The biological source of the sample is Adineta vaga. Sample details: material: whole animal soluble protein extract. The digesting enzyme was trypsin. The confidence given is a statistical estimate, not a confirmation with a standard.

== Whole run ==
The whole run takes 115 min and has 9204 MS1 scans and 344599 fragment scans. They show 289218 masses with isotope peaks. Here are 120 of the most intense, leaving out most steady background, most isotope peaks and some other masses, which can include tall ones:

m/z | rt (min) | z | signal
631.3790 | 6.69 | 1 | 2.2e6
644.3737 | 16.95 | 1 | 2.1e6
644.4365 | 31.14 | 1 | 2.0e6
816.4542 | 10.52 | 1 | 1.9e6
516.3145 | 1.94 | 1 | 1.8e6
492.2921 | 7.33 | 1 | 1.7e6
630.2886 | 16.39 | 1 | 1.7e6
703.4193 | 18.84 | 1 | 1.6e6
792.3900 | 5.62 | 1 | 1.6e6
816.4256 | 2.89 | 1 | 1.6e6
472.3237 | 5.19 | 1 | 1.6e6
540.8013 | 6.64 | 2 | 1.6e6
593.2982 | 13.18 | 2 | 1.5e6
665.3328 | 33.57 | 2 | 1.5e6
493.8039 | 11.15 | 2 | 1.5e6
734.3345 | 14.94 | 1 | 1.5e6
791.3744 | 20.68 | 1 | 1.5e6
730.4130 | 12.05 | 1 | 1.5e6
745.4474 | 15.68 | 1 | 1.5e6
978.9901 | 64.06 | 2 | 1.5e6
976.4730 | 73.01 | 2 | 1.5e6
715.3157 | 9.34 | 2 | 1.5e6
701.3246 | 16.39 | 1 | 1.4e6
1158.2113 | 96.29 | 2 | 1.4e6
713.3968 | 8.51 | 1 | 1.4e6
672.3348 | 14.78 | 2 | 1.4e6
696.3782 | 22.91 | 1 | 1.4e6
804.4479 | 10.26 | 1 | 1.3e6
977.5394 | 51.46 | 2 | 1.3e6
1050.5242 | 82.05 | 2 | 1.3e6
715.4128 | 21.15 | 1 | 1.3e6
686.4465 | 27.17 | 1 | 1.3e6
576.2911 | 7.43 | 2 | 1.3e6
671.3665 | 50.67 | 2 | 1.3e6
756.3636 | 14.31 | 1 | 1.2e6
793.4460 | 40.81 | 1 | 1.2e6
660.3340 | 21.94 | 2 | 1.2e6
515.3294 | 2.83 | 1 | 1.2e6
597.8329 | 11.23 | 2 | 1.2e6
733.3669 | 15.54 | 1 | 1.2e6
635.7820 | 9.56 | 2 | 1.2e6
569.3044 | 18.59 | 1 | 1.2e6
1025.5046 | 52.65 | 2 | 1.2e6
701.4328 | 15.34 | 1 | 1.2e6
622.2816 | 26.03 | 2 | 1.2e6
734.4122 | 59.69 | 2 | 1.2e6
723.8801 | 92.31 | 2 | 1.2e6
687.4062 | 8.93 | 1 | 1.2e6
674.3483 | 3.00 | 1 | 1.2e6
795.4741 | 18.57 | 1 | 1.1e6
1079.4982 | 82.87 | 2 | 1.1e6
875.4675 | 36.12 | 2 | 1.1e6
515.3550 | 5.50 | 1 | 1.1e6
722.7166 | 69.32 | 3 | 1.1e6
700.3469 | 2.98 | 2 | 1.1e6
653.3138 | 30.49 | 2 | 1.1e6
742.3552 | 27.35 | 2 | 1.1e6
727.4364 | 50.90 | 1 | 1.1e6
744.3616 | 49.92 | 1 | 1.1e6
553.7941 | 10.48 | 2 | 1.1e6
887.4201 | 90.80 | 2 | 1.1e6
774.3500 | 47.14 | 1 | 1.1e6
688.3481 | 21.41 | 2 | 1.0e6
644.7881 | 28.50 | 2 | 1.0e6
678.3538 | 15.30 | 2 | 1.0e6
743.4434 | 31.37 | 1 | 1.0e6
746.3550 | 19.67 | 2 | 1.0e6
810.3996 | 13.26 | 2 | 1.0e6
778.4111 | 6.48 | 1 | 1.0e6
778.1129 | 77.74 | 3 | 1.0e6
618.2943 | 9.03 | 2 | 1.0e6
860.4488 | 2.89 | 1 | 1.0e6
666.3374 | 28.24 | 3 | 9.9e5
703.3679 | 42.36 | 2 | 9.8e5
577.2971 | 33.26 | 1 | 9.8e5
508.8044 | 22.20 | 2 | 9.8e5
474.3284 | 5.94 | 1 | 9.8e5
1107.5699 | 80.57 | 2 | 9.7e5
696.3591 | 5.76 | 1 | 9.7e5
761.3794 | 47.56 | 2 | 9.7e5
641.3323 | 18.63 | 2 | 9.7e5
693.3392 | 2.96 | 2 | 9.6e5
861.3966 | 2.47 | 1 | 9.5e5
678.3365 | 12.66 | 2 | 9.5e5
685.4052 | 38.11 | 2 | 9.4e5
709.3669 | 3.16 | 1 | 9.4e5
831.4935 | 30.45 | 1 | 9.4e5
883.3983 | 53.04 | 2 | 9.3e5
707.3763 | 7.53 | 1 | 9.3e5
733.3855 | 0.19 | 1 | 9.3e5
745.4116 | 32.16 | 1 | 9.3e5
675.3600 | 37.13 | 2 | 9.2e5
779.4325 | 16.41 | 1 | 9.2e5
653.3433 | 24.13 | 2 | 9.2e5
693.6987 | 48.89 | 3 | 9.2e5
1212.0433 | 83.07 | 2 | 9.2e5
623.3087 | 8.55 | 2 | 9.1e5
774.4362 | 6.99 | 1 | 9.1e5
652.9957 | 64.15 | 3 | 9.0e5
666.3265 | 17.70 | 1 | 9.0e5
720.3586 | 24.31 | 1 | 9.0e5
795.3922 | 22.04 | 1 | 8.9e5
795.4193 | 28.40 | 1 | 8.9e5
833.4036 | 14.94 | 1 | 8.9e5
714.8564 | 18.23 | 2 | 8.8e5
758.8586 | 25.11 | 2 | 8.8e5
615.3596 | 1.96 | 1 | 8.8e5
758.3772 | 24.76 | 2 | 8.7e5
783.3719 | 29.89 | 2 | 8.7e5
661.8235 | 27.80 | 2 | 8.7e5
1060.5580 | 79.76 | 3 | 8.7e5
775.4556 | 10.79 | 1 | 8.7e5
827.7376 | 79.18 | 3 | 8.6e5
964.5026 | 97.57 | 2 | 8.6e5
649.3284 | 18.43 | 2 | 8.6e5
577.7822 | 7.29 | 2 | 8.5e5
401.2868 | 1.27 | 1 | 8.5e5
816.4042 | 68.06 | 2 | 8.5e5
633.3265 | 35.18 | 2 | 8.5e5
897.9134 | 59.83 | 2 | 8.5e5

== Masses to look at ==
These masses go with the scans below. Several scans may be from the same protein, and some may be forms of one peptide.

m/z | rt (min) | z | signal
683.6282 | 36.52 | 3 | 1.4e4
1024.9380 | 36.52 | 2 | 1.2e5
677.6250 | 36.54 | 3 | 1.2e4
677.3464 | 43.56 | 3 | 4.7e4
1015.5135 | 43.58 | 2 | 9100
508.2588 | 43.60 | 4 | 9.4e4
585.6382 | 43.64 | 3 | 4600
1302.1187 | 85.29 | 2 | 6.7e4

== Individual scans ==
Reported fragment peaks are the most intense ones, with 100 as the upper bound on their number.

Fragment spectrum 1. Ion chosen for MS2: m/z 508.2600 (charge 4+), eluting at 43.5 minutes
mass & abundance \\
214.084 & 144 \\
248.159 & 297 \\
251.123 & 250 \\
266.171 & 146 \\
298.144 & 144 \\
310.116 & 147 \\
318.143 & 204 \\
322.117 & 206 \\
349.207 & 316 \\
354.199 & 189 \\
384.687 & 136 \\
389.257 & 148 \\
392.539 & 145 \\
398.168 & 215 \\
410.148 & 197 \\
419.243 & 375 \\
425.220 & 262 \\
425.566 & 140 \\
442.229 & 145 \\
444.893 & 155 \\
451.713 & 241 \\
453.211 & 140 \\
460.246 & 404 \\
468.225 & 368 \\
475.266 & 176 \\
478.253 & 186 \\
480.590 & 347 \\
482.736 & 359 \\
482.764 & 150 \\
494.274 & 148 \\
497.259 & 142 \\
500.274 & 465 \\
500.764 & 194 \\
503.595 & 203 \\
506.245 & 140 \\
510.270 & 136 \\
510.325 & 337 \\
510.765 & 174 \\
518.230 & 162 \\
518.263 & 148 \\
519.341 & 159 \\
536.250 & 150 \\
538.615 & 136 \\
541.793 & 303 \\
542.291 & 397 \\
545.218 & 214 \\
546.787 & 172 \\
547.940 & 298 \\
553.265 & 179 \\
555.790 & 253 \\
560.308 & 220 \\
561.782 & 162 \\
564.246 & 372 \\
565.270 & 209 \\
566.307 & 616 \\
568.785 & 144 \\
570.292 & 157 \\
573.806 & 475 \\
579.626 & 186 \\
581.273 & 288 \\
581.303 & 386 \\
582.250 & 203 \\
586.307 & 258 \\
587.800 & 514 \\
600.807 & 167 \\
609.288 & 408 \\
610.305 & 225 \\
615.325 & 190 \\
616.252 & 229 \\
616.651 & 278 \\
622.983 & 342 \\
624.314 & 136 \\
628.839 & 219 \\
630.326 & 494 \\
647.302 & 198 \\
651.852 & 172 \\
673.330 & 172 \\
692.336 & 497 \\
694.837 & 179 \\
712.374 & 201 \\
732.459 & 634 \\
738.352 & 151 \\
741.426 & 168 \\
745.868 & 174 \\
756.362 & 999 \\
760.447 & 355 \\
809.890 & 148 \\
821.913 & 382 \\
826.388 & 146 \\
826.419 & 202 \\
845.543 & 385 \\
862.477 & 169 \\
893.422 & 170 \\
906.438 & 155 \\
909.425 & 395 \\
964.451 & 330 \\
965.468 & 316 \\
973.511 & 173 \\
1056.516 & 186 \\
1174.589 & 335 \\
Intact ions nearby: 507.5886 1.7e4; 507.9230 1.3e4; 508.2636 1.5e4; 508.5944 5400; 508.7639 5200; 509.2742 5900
Explained peaks: y2+ = 248.16, y3+ = 349.21, internal PLAH = 419.24, b11+++ = 425.57, internal LDSH = 453.21, y4-H2O+ = 460.25, y4+ = 478.25, y12+++ = 480.59, y8++ = 482.74, b13+++ = 518.26, internal HFME = 545.22, y14+++ = 547.94, b10-H2O++ = 560.31, internal PLAHF = 566.31, y10++ = 587.80, y5+ = 609.29, b11-H2O++ = 628.84, y11++ = 651.85, y6-H2O+ = 738.35, y6+ = 756.36, y7+ = 893.42, y8+ = 964.45, y10+ = 1174.59
Candidates, best first:
1) FQLDSHKPLAHFMETTK (almost certain, 99%)
Source protein: Ubiquitin carboxyl-terminal hydrolase (EDS130_LOCUS39366, A0A815PGC9, Adineta ricciae)

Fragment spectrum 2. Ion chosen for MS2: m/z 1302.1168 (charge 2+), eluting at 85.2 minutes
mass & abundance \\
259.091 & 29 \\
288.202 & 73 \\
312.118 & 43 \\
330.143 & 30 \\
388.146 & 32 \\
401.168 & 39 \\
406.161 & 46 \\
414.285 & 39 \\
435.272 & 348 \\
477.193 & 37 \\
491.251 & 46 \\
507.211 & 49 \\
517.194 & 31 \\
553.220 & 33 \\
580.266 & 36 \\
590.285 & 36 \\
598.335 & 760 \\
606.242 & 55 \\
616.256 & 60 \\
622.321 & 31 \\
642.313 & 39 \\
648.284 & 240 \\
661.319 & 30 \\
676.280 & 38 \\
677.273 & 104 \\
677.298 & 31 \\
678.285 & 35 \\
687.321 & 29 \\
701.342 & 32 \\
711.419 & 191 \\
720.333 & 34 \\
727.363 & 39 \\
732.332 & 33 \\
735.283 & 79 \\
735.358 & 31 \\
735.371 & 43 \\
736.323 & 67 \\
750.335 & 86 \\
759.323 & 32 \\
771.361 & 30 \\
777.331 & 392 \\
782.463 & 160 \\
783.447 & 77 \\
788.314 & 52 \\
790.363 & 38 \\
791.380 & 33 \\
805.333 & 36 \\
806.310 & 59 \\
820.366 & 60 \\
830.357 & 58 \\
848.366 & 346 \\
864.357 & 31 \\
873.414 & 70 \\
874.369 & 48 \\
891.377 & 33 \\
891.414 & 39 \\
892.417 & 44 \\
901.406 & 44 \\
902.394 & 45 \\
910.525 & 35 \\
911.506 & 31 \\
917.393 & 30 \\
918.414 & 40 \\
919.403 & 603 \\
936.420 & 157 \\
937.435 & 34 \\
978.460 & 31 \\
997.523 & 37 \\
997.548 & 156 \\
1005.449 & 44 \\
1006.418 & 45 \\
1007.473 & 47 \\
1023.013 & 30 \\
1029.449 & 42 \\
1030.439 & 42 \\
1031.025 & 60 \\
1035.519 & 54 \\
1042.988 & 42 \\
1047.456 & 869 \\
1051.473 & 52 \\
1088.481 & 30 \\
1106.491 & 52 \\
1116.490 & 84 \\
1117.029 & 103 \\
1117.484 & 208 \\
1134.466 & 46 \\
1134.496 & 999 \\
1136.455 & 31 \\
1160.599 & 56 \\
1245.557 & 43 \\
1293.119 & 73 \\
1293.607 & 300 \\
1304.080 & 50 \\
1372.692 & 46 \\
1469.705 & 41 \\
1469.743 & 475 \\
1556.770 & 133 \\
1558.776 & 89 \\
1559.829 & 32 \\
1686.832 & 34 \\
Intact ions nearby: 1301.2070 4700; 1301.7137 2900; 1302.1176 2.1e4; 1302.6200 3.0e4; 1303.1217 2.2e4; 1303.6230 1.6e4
Explained peaks: y2+ = 288.20, internal EEAA = 401.17, internal EFE = 406.16, y3+ = 435.27, y4+ = 598.34, y5+ = 711.42, y6+ = 782.46, b7-NH3+ = 848.37, y7+ = 910.53, b8-H2O+ = 918.41, b8-NH3+ = 919.40, b8+ = 936.42, y8+ = 997.55, y19++ = 1106.49
Candidates, best first:
1) MKEFEEAAHSAPDC(cam)SQAIYFLR via the M+3 peak (about even, 40%)
2) none of these (about even, 60%)
Source protein: Ubiquitin carboxyl-terminal hydrolase (EDS130_LOCUS39366, A0A815PGC9, Adineta ricciae), if the peptide is right

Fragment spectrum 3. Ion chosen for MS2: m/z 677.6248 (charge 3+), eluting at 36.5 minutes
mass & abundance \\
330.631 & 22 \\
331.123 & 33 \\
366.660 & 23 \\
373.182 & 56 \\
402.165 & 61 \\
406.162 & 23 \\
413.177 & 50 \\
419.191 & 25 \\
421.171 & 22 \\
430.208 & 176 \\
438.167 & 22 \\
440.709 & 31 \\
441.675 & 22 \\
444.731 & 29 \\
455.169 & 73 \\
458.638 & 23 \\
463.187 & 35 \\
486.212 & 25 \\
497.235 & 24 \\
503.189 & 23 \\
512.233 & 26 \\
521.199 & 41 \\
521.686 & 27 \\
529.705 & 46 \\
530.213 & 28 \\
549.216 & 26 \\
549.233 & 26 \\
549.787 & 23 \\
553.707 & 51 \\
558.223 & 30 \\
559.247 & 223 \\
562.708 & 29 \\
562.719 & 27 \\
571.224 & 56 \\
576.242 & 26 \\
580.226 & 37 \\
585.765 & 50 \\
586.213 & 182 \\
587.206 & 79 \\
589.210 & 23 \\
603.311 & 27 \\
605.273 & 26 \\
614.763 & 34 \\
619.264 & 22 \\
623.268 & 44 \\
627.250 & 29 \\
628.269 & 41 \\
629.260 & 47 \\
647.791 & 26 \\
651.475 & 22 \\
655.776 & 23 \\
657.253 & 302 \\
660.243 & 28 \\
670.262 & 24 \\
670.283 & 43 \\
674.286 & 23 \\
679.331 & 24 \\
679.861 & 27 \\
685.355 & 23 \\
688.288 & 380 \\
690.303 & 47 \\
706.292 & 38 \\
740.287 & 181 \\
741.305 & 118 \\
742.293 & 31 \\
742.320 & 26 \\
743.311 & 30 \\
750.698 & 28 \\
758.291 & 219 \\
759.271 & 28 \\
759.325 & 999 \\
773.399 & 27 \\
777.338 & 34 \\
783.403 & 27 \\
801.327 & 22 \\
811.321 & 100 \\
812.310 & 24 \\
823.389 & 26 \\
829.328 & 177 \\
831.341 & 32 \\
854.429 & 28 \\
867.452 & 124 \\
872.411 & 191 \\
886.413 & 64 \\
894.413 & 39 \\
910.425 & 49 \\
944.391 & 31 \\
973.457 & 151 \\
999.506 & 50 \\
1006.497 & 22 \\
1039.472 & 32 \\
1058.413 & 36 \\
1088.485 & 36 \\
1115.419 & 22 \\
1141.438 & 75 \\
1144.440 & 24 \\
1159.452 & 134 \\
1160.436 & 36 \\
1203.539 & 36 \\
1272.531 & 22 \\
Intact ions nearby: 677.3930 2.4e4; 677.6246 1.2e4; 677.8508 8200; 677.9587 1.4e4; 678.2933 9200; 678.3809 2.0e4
Explained peaks: internal NDT = 331.12, y3+ = 373.18, b8-H2O++ = 406.16, y4-NH3+ = 413.18, y4+ = 430.21, b4+ = 455.17, b9-H2O++ = 463.19, b10-NH3++ = 521.20, b10++ = 529.71, y5+ = 559.25, b11-H2O++ = 571.22, b11++ = 580.23, b5+ = 586.21, b6+ = 657.25, y6-H2O+ = 670.28, y6+ = 688.29, b7-H2O+ = 740.29, y7-H2O+ = 741.31, y7-NH3+ = 742.29, b7+ = 758.29, y7+ = 759.33, b15++ = 801.33, b8-H2O+ = 811.32, b8+ = 829.33, y8+ = 872.41, y9+ = 973.46, b10+ = 1058.41, y10+ = 1088.49, b11-H2O+ = 1141.44, b11+ = 1159.45, b12+ = 1272.53
Candidates, best first:
1) HAMDMATANDTIAEEGES(-h2o)R (about even, 55%)
2) HAMDMATANDTIAEEGE(-h2o)SR (less likely, 35%)
Localization is not certain.
Source protein: Ubiquitin carboxyl-terminal hydrolase (EDS130_LOCUS39366, A0A815PGC9, Adineta ricciae)

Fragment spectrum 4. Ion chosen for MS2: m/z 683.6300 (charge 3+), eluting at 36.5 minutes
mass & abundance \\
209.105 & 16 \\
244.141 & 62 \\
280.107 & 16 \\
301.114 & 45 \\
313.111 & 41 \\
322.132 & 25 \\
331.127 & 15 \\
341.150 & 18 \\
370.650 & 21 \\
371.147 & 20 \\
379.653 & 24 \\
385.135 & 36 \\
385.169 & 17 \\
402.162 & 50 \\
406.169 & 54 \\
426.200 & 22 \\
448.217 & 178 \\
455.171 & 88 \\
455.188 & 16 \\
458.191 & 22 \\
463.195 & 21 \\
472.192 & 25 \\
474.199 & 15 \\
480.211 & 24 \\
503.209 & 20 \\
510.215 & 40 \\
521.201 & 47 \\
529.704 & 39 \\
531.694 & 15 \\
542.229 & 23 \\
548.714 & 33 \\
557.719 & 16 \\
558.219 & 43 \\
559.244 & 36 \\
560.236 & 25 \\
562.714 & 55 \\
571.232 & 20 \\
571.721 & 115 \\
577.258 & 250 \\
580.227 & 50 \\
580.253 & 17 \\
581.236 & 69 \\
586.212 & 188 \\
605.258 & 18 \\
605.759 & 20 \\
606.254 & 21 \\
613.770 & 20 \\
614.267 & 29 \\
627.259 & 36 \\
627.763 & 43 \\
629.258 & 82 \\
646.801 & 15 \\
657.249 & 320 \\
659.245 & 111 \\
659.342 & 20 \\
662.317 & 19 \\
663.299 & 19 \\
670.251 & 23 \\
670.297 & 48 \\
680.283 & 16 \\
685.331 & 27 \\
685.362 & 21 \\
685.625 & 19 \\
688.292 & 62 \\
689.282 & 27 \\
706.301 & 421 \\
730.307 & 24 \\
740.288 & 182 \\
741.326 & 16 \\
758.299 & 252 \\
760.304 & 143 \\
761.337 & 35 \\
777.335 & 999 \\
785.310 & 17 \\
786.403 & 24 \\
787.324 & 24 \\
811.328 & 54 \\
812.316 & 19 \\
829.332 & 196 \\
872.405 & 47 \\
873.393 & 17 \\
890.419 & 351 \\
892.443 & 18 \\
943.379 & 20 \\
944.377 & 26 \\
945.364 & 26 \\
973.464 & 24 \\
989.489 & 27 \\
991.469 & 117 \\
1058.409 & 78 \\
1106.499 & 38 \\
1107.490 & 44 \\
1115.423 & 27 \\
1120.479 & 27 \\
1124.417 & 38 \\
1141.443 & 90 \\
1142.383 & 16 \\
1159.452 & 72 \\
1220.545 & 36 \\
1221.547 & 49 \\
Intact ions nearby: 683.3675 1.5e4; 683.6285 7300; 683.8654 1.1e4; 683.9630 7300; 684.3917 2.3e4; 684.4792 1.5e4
Explained peaks: b2+ = 209.11, y2-H2O+ = 244.14, internal AND = 301.11, b3-H2O+ = 322.13, internal NDT = 331.13, b7-H2O++ = 370.65, b7++ = 379.65, internal TAND = 402.16, b8-H2O++ = 406.17, y4+ = 448.22, b4+ = 455.17, b9++ = 472.19, b10++ = 529.70, a5+ = 558.22, y5-H2O+ = 559.24, y5-NH3+ = 560.24, b11-H2O++ = 571.23, b11-NH3++ = 571.72, y5+ = 577.26, b11++ = 580.23, b5+ = 586.21, b12-H2O++ = 627.76, a6+ = 629.26, b6+ = 657.25, y6-H2O+ = 688.29, y6-NH3+ = 689.28, y6+ = 706.30, b7-H2O+ = 740.29, b7+ = 758.30, y7-NH3+ = 760.30, y7+ = 777.34, b8-H2O+ = 811.33, b8+ = 829.33, y8-H2O+ = 872.41, y8-NH3+ = 873.39, y8+ = 890.42, b9+ = 943.38, y9-H2O+ = 973.46, y9+ = 991.47, b10+ = 1058.41, y10+ = 1106.50, b11-H2O+ = 1141.44, b11+ = 1159.45, y11+ = 1220.55, y11+ iso1 = 1221.55
Candidates, best first:
1) HAMDMATANDTIAEEGESR (almost certain, 99%)
Source protein: Ubiquitin carboxyl-terminal hydrolase (EDS130_LOCUS39366, A0A815PGC9, Adineta ricciae)

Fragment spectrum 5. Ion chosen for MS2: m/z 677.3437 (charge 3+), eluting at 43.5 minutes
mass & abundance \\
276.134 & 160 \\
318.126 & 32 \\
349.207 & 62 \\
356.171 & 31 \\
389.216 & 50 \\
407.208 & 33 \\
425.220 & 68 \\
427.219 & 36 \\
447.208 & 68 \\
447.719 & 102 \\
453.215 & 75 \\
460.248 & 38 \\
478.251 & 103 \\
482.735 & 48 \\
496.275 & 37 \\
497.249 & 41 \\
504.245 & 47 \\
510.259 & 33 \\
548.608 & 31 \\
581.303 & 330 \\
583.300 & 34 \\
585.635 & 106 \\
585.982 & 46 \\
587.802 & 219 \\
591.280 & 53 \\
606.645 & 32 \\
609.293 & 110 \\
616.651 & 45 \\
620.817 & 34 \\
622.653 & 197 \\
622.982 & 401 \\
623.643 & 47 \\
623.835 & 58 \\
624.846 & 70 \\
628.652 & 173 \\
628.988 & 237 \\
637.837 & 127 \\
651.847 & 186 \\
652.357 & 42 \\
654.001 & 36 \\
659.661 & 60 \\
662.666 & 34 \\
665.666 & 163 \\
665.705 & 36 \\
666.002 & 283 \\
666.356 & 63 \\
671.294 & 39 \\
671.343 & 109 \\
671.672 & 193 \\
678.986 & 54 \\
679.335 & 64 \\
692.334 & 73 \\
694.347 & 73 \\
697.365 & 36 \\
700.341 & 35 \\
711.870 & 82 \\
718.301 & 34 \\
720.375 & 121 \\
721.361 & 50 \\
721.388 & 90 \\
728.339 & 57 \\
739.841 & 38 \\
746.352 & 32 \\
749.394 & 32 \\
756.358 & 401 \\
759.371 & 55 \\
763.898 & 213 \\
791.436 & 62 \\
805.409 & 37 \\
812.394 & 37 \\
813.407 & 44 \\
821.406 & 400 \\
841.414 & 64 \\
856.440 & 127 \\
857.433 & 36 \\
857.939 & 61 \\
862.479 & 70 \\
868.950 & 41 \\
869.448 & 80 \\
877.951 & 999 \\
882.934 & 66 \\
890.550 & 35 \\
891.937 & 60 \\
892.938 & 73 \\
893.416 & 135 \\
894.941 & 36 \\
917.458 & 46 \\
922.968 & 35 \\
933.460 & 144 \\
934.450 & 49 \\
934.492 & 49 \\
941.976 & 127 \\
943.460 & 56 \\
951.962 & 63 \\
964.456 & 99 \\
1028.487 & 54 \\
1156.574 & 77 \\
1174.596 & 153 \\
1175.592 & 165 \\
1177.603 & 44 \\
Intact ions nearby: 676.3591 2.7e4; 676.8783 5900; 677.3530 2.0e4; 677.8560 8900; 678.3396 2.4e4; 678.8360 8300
Same neutral mass as scan 1, in a different charge state and at about the same time. Recurring here: that scan's y5+, y6+, y7+, y8+, y8++, y10+, y10++ and y11++.
Explained peaks: b2+ = 276.13, y3+ = 349.21, internal AHF = 356.17, b3+ = 389.22, y7++ = 447.21, y4-H2O+ = 460.25, y4+ = 478.25, y8++ = 482.74, b4+ = 504.25, y15+++ = 585.64, y10++ = 587.80, b5+ = 591.28, y5+ = 609.29, b11++ = 637.84, y11++ = 651.85, prec-H2O+++ = 671.34, prec-NH3+++ = 671.67, a6+ = 700.34, y12-NH3++ = 711.87, y12++ = 720.38, b6+ = 728.34, y6+ = 756.36, y13++ = 763.90, y14-H2O++ = 812.39, y14++ = 821.41, b14++ = 841.41, b7+ = 856.44, y15-H2O++ = 868.95, y15-NH3++ = 869.45, y15++ = 877.95, b15-H2O++ = 882.93, b15++ = 891.94, y7+ = 893.42, b16-H2O++ = 933.46, y16++ = 941.98, y8+ = 964.46, y10-H2O+ = 1156.57, y10+ = 1174.60, y10+ iso1 = 1175.59
Candidates, best first:
1) FQLDSHKPLAHFMETTK (almost certain, 99%)
Source protein: Ubiquitin carboxyl-terminal hydrolase (EDS130_LOCUS39366, A0A815PGC9, Adineta ricciae)

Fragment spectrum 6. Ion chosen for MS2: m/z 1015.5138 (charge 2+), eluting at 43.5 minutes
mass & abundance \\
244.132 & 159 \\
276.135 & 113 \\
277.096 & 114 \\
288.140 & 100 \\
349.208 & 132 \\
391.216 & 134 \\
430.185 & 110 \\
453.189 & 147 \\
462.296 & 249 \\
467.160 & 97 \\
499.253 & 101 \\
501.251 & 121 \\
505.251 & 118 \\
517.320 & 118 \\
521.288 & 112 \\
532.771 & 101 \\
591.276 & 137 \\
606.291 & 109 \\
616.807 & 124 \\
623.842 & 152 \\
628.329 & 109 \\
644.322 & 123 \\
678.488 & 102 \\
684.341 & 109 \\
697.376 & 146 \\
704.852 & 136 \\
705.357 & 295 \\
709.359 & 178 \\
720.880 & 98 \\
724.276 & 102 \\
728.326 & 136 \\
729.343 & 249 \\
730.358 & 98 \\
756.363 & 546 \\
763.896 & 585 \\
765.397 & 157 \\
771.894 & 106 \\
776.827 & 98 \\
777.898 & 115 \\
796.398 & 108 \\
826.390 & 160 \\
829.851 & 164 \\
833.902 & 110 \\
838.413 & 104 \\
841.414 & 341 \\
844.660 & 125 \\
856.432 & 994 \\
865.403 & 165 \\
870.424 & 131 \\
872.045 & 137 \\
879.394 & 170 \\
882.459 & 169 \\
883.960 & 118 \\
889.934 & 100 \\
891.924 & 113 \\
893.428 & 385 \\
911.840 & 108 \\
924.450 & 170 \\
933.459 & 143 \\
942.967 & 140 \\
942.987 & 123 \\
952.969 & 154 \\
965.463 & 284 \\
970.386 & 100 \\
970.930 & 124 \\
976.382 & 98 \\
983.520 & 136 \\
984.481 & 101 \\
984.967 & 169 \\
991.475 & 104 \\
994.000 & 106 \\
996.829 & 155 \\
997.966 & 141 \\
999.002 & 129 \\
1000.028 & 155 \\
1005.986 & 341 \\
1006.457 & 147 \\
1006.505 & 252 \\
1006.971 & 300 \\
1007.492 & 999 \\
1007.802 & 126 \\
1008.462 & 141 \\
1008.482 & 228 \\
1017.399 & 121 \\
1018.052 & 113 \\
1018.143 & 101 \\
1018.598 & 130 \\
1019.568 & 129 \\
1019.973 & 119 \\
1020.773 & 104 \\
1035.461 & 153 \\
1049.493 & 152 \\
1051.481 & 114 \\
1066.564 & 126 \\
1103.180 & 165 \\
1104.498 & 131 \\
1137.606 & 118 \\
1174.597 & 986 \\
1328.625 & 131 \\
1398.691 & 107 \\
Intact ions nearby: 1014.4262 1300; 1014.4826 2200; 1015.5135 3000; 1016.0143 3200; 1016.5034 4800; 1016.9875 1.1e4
The same neutral mass as scan 1, in a different charge state and at about the same time. The peaks in common include that scan's y3+, y6+, y7+ and y10+.
Explained peaks: b2+ = 276.14, y3+ = 349.21, b5+ = 591.28, b6+ = 728.33, y6+ = 756.36, y13++ = 763.90, b7-H2O+ = 838.41, b14++ = 841.41, b7+ = 856.43, b15++ = 891.92, y7+ = 893.43, b16-H2O++ = 933.46, prec-H2O++ = 1006.51, b9+ = 1066.56, b10+ = 1137.61, y10+ = 1174.60
Candidates, best first:
1) FQLDSHKPLAHFMETTK (almost certain, 99%)
Source protein: Ubiquitin carboxyl-terminal hydrolase (EDS130_LOCUS39366, A0A815PGC9, Adineta ricciae)

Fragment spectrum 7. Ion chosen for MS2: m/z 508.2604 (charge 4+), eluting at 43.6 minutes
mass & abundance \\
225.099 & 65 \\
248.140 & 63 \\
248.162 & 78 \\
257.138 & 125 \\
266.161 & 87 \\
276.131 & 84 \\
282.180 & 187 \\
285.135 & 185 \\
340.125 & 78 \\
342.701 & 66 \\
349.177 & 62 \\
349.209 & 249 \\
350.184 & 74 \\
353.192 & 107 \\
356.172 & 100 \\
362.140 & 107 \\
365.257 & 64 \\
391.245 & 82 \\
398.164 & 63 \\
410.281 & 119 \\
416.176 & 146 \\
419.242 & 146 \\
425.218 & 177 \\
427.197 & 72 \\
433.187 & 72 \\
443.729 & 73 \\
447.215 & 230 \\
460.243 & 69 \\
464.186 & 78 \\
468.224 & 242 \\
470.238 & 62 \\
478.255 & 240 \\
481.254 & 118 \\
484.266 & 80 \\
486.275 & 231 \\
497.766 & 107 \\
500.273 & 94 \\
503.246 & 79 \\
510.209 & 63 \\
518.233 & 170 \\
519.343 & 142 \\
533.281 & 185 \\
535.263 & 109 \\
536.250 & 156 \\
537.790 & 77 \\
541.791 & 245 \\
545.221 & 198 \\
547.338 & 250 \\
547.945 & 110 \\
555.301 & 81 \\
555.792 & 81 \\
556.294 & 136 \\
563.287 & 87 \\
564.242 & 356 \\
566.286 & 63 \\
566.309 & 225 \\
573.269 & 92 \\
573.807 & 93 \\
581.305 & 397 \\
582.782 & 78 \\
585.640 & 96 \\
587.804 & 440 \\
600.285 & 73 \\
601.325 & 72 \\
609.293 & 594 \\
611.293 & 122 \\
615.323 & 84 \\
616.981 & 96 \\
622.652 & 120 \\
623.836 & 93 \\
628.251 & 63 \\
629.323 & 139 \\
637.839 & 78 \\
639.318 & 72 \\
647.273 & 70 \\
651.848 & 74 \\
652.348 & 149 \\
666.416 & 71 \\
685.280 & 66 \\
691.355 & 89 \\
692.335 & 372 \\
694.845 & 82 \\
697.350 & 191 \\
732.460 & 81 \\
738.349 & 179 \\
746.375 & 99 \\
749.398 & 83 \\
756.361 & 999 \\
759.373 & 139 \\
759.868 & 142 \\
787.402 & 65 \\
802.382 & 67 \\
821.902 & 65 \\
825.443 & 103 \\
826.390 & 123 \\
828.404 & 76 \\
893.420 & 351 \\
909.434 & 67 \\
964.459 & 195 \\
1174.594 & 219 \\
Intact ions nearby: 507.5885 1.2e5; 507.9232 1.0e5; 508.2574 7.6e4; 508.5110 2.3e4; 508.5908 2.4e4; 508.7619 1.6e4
The same neutral mass as scan 6, in a different charge state and at about the same time. Shared peaks include that scan's b2+, y3+, y6+, y7+ and y10+.
Explained peaks: a2+ = 248.14, y2+ = 248.16, b2+ = 276.13, internal PLA = 282.18, internal DSH = 340.13, y3+ = 349.21, internal SHK = 353.19, internal AHF = 356.17, internal MET = 362.14, internal KPLA = 410.28, internal HFM = 416.18, internal PLAH = 419.24, y7++ = 447.22, y4-H2O+ = 460.24, internal DSHK = 468.22, y4+ = 478.26, internal HFME = 545.22, y14+++ = 547.95, internal PLAHF = 566.31, b5-H2O+ = 573.27, y15+++ = 585.64, y10++ = 587.80, y5+ = 609.29, b11-NH3++ = 629.32, b11++ = 637.84, y11++ = 651.85, internal PLAHFM = 697.35, y6-H2O+ = 738.35, y6+ = 756.36, y7+ = 893.42, y8+ = 964.46, y10+ = 1174.59
Candidates, best first:
1) FQLDSHKPLAHFMETTK (almost certain, 99%)
Source protein: Ubiquitin carboxyl-terminal hydrolase (EDS130_LOCUS39366, A0A815PGC9, Adineta ricciae)

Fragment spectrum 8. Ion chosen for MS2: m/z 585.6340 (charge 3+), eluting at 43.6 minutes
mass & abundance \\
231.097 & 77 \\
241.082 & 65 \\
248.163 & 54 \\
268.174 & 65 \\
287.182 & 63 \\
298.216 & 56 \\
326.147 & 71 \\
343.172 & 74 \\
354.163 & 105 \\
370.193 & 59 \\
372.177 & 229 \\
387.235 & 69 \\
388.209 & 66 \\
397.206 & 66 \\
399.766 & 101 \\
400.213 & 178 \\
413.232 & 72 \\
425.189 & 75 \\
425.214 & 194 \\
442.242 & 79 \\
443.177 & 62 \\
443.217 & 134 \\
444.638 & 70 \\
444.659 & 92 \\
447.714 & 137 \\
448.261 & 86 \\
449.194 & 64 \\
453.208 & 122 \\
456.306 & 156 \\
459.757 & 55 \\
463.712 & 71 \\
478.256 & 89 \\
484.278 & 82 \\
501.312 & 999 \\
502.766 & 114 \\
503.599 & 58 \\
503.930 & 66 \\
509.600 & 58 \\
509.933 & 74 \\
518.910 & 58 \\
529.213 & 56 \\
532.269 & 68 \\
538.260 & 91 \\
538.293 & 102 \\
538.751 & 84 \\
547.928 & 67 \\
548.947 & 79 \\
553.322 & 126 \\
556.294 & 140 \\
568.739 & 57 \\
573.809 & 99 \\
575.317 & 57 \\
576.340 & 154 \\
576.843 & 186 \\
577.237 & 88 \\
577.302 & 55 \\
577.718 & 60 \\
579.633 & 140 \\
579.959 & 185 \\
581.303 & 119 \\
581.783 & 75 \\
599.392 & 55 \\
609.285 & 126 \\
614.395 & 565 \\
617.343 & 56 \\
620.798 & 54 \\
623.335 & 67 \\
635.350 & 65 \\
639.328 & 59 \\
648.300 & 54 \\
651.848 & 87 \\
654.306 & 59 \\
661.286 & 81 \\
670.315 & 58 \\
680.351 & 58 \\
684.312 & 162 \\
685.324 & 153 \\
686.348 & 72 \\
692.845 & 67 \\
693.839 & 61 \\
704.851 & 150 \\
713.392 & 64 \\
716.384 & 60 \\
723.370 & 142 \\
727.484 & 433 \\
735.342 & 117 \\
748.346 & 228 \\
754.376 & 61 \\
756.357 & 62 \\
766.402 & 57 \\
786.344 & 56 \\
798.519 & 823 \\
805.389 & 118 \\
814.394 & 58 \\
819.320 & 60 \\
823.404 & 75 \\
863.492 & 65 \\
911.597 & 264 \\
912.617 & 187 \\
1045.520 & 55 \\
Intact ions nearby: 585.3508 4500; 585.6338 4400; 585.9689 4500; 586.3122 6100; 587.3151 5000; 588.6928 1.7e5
Explained peaks: y2+ = 248.16, a4+ = 425.21, b4+ = 453.21, y4+ = 478.26, y13+++ = 509.60, y13+++ iso1 = 509.93, b10++ = 573.81, prec-H2O+++ = 579.63, prec-NH3+++ = 579.96, b5+ = 581.30, y5+ = 609.29, b11++ = 639.33, y11++ = 651.85, b13++ = 754.38, y6+ = 756.36
Candidates, best first:
1) LDSHKPLAHFMETTK (less likely, 35%)
2) none of these (more likely than not, 65%)
Source protein: Ubiquitin carboxyl-terminal hydrolase (EDS130_LOCUS39366, A0A815PGC9, Adineta ricciae), if the peptide is right

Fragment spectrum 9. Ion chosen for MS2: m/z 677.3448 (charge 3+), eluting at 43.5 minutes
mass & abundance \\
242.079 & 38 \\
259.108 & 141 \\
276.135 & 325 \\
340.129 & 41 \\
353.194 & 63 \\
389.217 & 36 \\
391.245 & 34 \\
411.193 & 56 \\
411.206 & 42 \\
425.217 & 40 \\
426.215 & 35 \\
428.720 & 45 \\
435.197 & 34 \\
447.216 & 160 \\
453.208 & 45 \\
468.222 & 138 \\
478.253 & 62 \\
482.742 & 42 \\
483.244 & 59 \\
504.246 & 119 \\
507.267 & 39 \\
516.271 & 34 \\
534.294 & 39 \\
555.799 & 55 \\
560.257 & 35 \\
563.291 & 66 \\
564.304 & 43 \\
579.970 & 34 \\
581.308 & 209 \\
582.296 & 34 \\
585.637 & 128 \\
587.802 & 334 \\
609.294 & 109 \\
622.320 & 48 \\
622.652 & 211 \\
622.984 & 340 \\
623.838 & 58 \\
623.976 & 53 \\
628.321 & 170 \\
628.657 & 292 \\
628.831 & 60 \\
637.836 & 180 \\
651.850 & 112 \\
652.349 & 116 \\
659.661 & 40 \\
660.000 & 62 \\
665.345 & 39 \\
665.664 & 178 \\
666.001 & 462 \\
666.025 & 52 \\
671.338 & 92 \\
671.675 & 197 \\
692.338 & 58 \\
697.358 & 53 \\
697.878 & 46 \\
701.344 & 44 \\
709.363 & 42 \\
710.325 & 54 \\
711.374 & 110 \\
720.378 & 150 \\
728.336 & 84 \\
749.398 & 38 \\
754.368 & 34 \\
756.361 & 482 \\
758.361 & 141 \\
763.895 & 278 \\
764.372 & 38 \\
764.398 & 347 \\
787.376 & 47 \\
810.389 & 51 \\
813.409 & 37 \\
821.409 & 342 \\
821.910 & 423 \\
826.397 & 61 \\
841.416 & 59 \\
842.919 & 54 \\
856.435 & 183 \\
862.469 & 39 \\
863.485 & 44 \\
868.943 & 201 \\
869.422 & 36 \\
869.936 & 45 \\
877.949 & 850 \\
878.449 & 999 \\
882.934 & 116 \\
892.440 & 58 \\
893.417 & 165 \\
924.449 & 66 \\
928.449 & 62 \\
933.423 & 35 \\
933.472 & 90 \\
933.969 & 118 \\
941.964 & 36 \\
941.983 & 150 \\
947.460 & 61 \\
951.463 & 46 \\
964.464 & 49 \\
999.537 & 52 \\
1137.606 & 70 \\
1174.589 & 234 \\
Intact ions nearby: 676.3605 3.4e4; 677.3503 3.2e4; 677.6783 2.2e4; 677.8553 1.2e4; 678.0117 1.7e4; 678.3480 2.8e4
Same neutral mass as scan 7, in a different charge state and at about the same time. Shared peaks include scan 7's y6+, y7+, y7++, y8+, y10+, y10++, y11++ and y15+++.
Explained peaks: b2-NH3+ = 259.11, b2+ = 276.14, internal DSH = 340.13, internal SHK = 353.19, b3+ = 389.22, b7++ = 428.72, y7++ = 447.22, internal LDSH = 453.21, internal DSHK = 468.22, y4+ = 478.25, b4+ = 504.25, y15+++ = 585.64, y10++ = 587.80, y5+ = 609.29, y16+++ = 628.32, y16+++ iso1 = 628.66, b11-H2O++ = 628.83, b11++ = 637.84, y11++ = 651.85, y11++ iso1 = 652.35, prec-H2O+++ = 671.34, prec-NH3+++ = 671.68, b6-H2O+ = 710.33, b12++ = 711.37, y12++ = 720.38, b6+ = 728.34, y6+ = 756.36, y13++ = 763.90, y13++ iso1 = 764.40, y14++ = 821.41, y14++ iso1 = 821.91, b14++ = 841.42, b7+ = 856.44, y15-H2O++ = 868.94, y15++ = 877.95, y15++ iso1 = 878.45, b15-H2O++ = 882.93, y7+ = 893.42, y16++ = 941.98, y8+ = 964.46, b10+ = 1137.61, y10+ = 1174.59
Candidates, best first:
1) FQLDSHKPLAHFMETTK (almost certain, 99%)
Source protein: Ubiquitin carboxyl-terminal hydrolase (EDS130_LOCUS39366, A0A815PGC9, Adineta ricciae)

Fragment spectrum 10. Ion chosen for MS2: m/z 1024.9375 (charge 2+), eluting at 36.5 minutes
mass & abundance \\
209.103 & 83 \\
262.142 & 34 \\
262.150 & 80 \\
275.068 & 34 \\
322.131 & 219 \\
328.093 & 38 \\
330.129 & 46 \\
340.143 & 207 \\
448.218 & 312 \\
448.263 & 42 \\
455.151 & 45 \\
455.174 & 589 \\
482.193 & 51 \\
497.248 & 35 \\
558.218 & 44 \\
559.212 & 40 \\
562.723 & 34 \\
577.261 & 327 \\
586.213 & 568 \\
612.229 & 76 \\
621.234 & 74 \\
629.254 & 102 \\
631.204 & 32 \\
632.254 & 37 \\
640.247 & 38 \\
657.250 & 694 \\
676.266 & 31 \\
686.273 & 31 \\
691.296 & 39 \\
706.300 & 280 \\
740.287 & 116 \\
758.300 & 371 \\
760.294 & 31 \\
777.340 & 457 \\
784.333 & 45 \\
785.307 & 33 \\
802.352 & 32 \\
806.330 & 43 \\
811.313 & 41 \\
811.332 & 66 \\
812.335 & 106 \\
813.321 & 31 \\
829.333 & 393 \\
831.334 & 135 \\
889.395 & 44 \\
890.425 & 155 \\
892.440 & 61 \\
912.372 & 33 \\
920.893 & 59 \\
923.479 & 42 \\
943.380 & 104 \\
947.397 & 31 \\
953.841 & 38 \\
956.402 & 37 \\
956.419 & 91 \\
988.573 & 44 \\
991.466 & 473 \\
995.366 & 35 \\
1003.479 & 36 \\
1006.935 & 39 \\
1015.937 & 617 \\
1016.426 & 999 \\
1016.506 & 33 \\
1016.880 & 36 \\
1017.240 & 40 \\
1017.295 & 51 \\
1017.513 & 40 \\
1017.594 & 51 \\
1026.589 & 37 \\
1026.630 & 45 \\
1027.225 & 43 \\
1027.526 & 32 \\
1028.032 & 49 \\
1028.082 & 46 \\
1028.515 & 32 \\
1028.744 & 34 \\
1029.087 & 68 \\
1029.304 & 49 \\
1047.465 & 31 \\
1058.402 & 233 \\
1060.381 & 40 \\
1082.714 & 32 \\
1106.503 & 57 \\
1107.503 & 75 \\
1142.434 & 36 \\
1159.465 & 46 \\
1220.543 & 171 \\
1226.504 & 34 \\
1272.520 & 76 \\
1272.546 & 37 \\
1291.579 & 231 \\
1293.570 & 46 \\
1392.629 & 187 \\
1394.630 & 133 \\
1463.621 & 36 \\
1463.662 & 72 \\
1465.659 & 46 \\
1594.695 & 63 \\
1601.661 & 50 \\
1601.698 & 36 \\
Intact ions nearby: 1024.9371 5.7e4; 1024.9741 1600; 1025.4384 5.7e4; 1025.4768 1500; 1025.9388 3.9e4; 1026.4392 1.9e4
The same neutral mass as scan 4, in a different charge state and at about the same time. The peaks in common include scan 4's y4+, y5+, y6+, y7+, y8+, y9+, y10+ and y11+.
Explained peaks: b2+ = 209.10, y2+ = 262.15, b3-H2O+ = 322.13, internal AEE = 330.13, b3+ = 340.14, y4+ = 448.22, b4+ = 455.17, a5+ = 558.22, y5+ = 577.26, b5+ = 586.21, a6+ = 629.25, b6+ = 657.25, y6+ = 706.30, b7-H2O+ = 740.29, b7+ = 758.30, y7+ = 777.34, b8-H2O+ = 811.31, b8+ = 829.33, y8+ = 890.43, y17-NH3++ = 912.37, y17++ = 920.89, b9+ = 943.38, y18-H2O++ = 947.40, y18++ = 956.40, y9+ = 991.47, prec-H2O++ = 1015.94, prec-NH3++ = 1016.43, b10+ = 1058.40, y10+ = 1106.50, y10+ iso1 = 1107.50, b11-NH3+ = 1142.43, b11+ = 1159.47, y11+ = 1220.54, b12+ = 1272.55, y12+ = 1291.58, y13+ = 1392.63, y14+ = 1463.66, y15+ = 1594.70, b15+ = 1601.66
Candidates, best first:
1) HAMDMATANDTIAEEGESR (almost certain, 99%)
Source protein: Ubiquitin carboxyl-terminal hydrolase (EDS130_LOCUS39366, A0A815PGC9, Adineta ricciae)

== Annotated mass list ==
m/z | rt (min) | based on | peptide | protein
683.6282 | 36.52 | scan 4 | HAMDMATANDTIAEEGESR | Ubiquitin carboxyl-terminal hydrolase (A0A815PGC9)
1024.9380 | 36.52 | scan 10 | HAMDMATANDTIAEEGESR | Ubiquitin carboxyl-terminal hydrolase (A0A815PGC9)
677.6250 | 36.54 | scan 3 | HAMDMATANDTIAEEGES(-h2o)R (site uncertain) | Ubiquitin carboxyl-terminal hydrolase (A0A815PGC9)
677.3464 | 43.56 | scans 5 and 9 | FQLDSHKPLAHFMETTK | Ubiquitin carboxyl-terminal hydrolase (A0A815PGC9)
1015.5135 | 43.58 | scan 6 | FQLDSHKPLAHFMETTK | Ubiquitin carboxyl-terminal hydrolase (A0A815PGC9)
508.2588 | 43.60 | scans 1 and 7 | FQLDSHKPLAHFMETTK | Ubiquitin carboxyl-terminal hydrolase (A0A815PGC9)
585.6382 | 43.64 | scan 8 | LDSHKPLAHFMETTK (only a guess) | Ubiquitin carboxyl-terminal hydrolase (A0A815PGC9), if the peptide is right
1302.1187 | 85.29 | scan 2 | MKEFEEAAHSAPDC(cam)SQAIYFLR via the M+3 peak (only a guess) | Ubiquitin carboxyl-terminal hydrolase (A0A815PGC9), if the peptide is right

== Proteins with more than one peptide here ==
- Scans 1, 3, 4, 5, 6, 7, 9 and 10: 2 peptides of Ubiquitin carboxyl-terminal hydrolase (EDS130_LOCUS39366, A0A815PGC9, Adineta ricciae). These scans cover residues 130-146 and 159-177 of its 254 residues. Scans 2 and 8 may belong here too.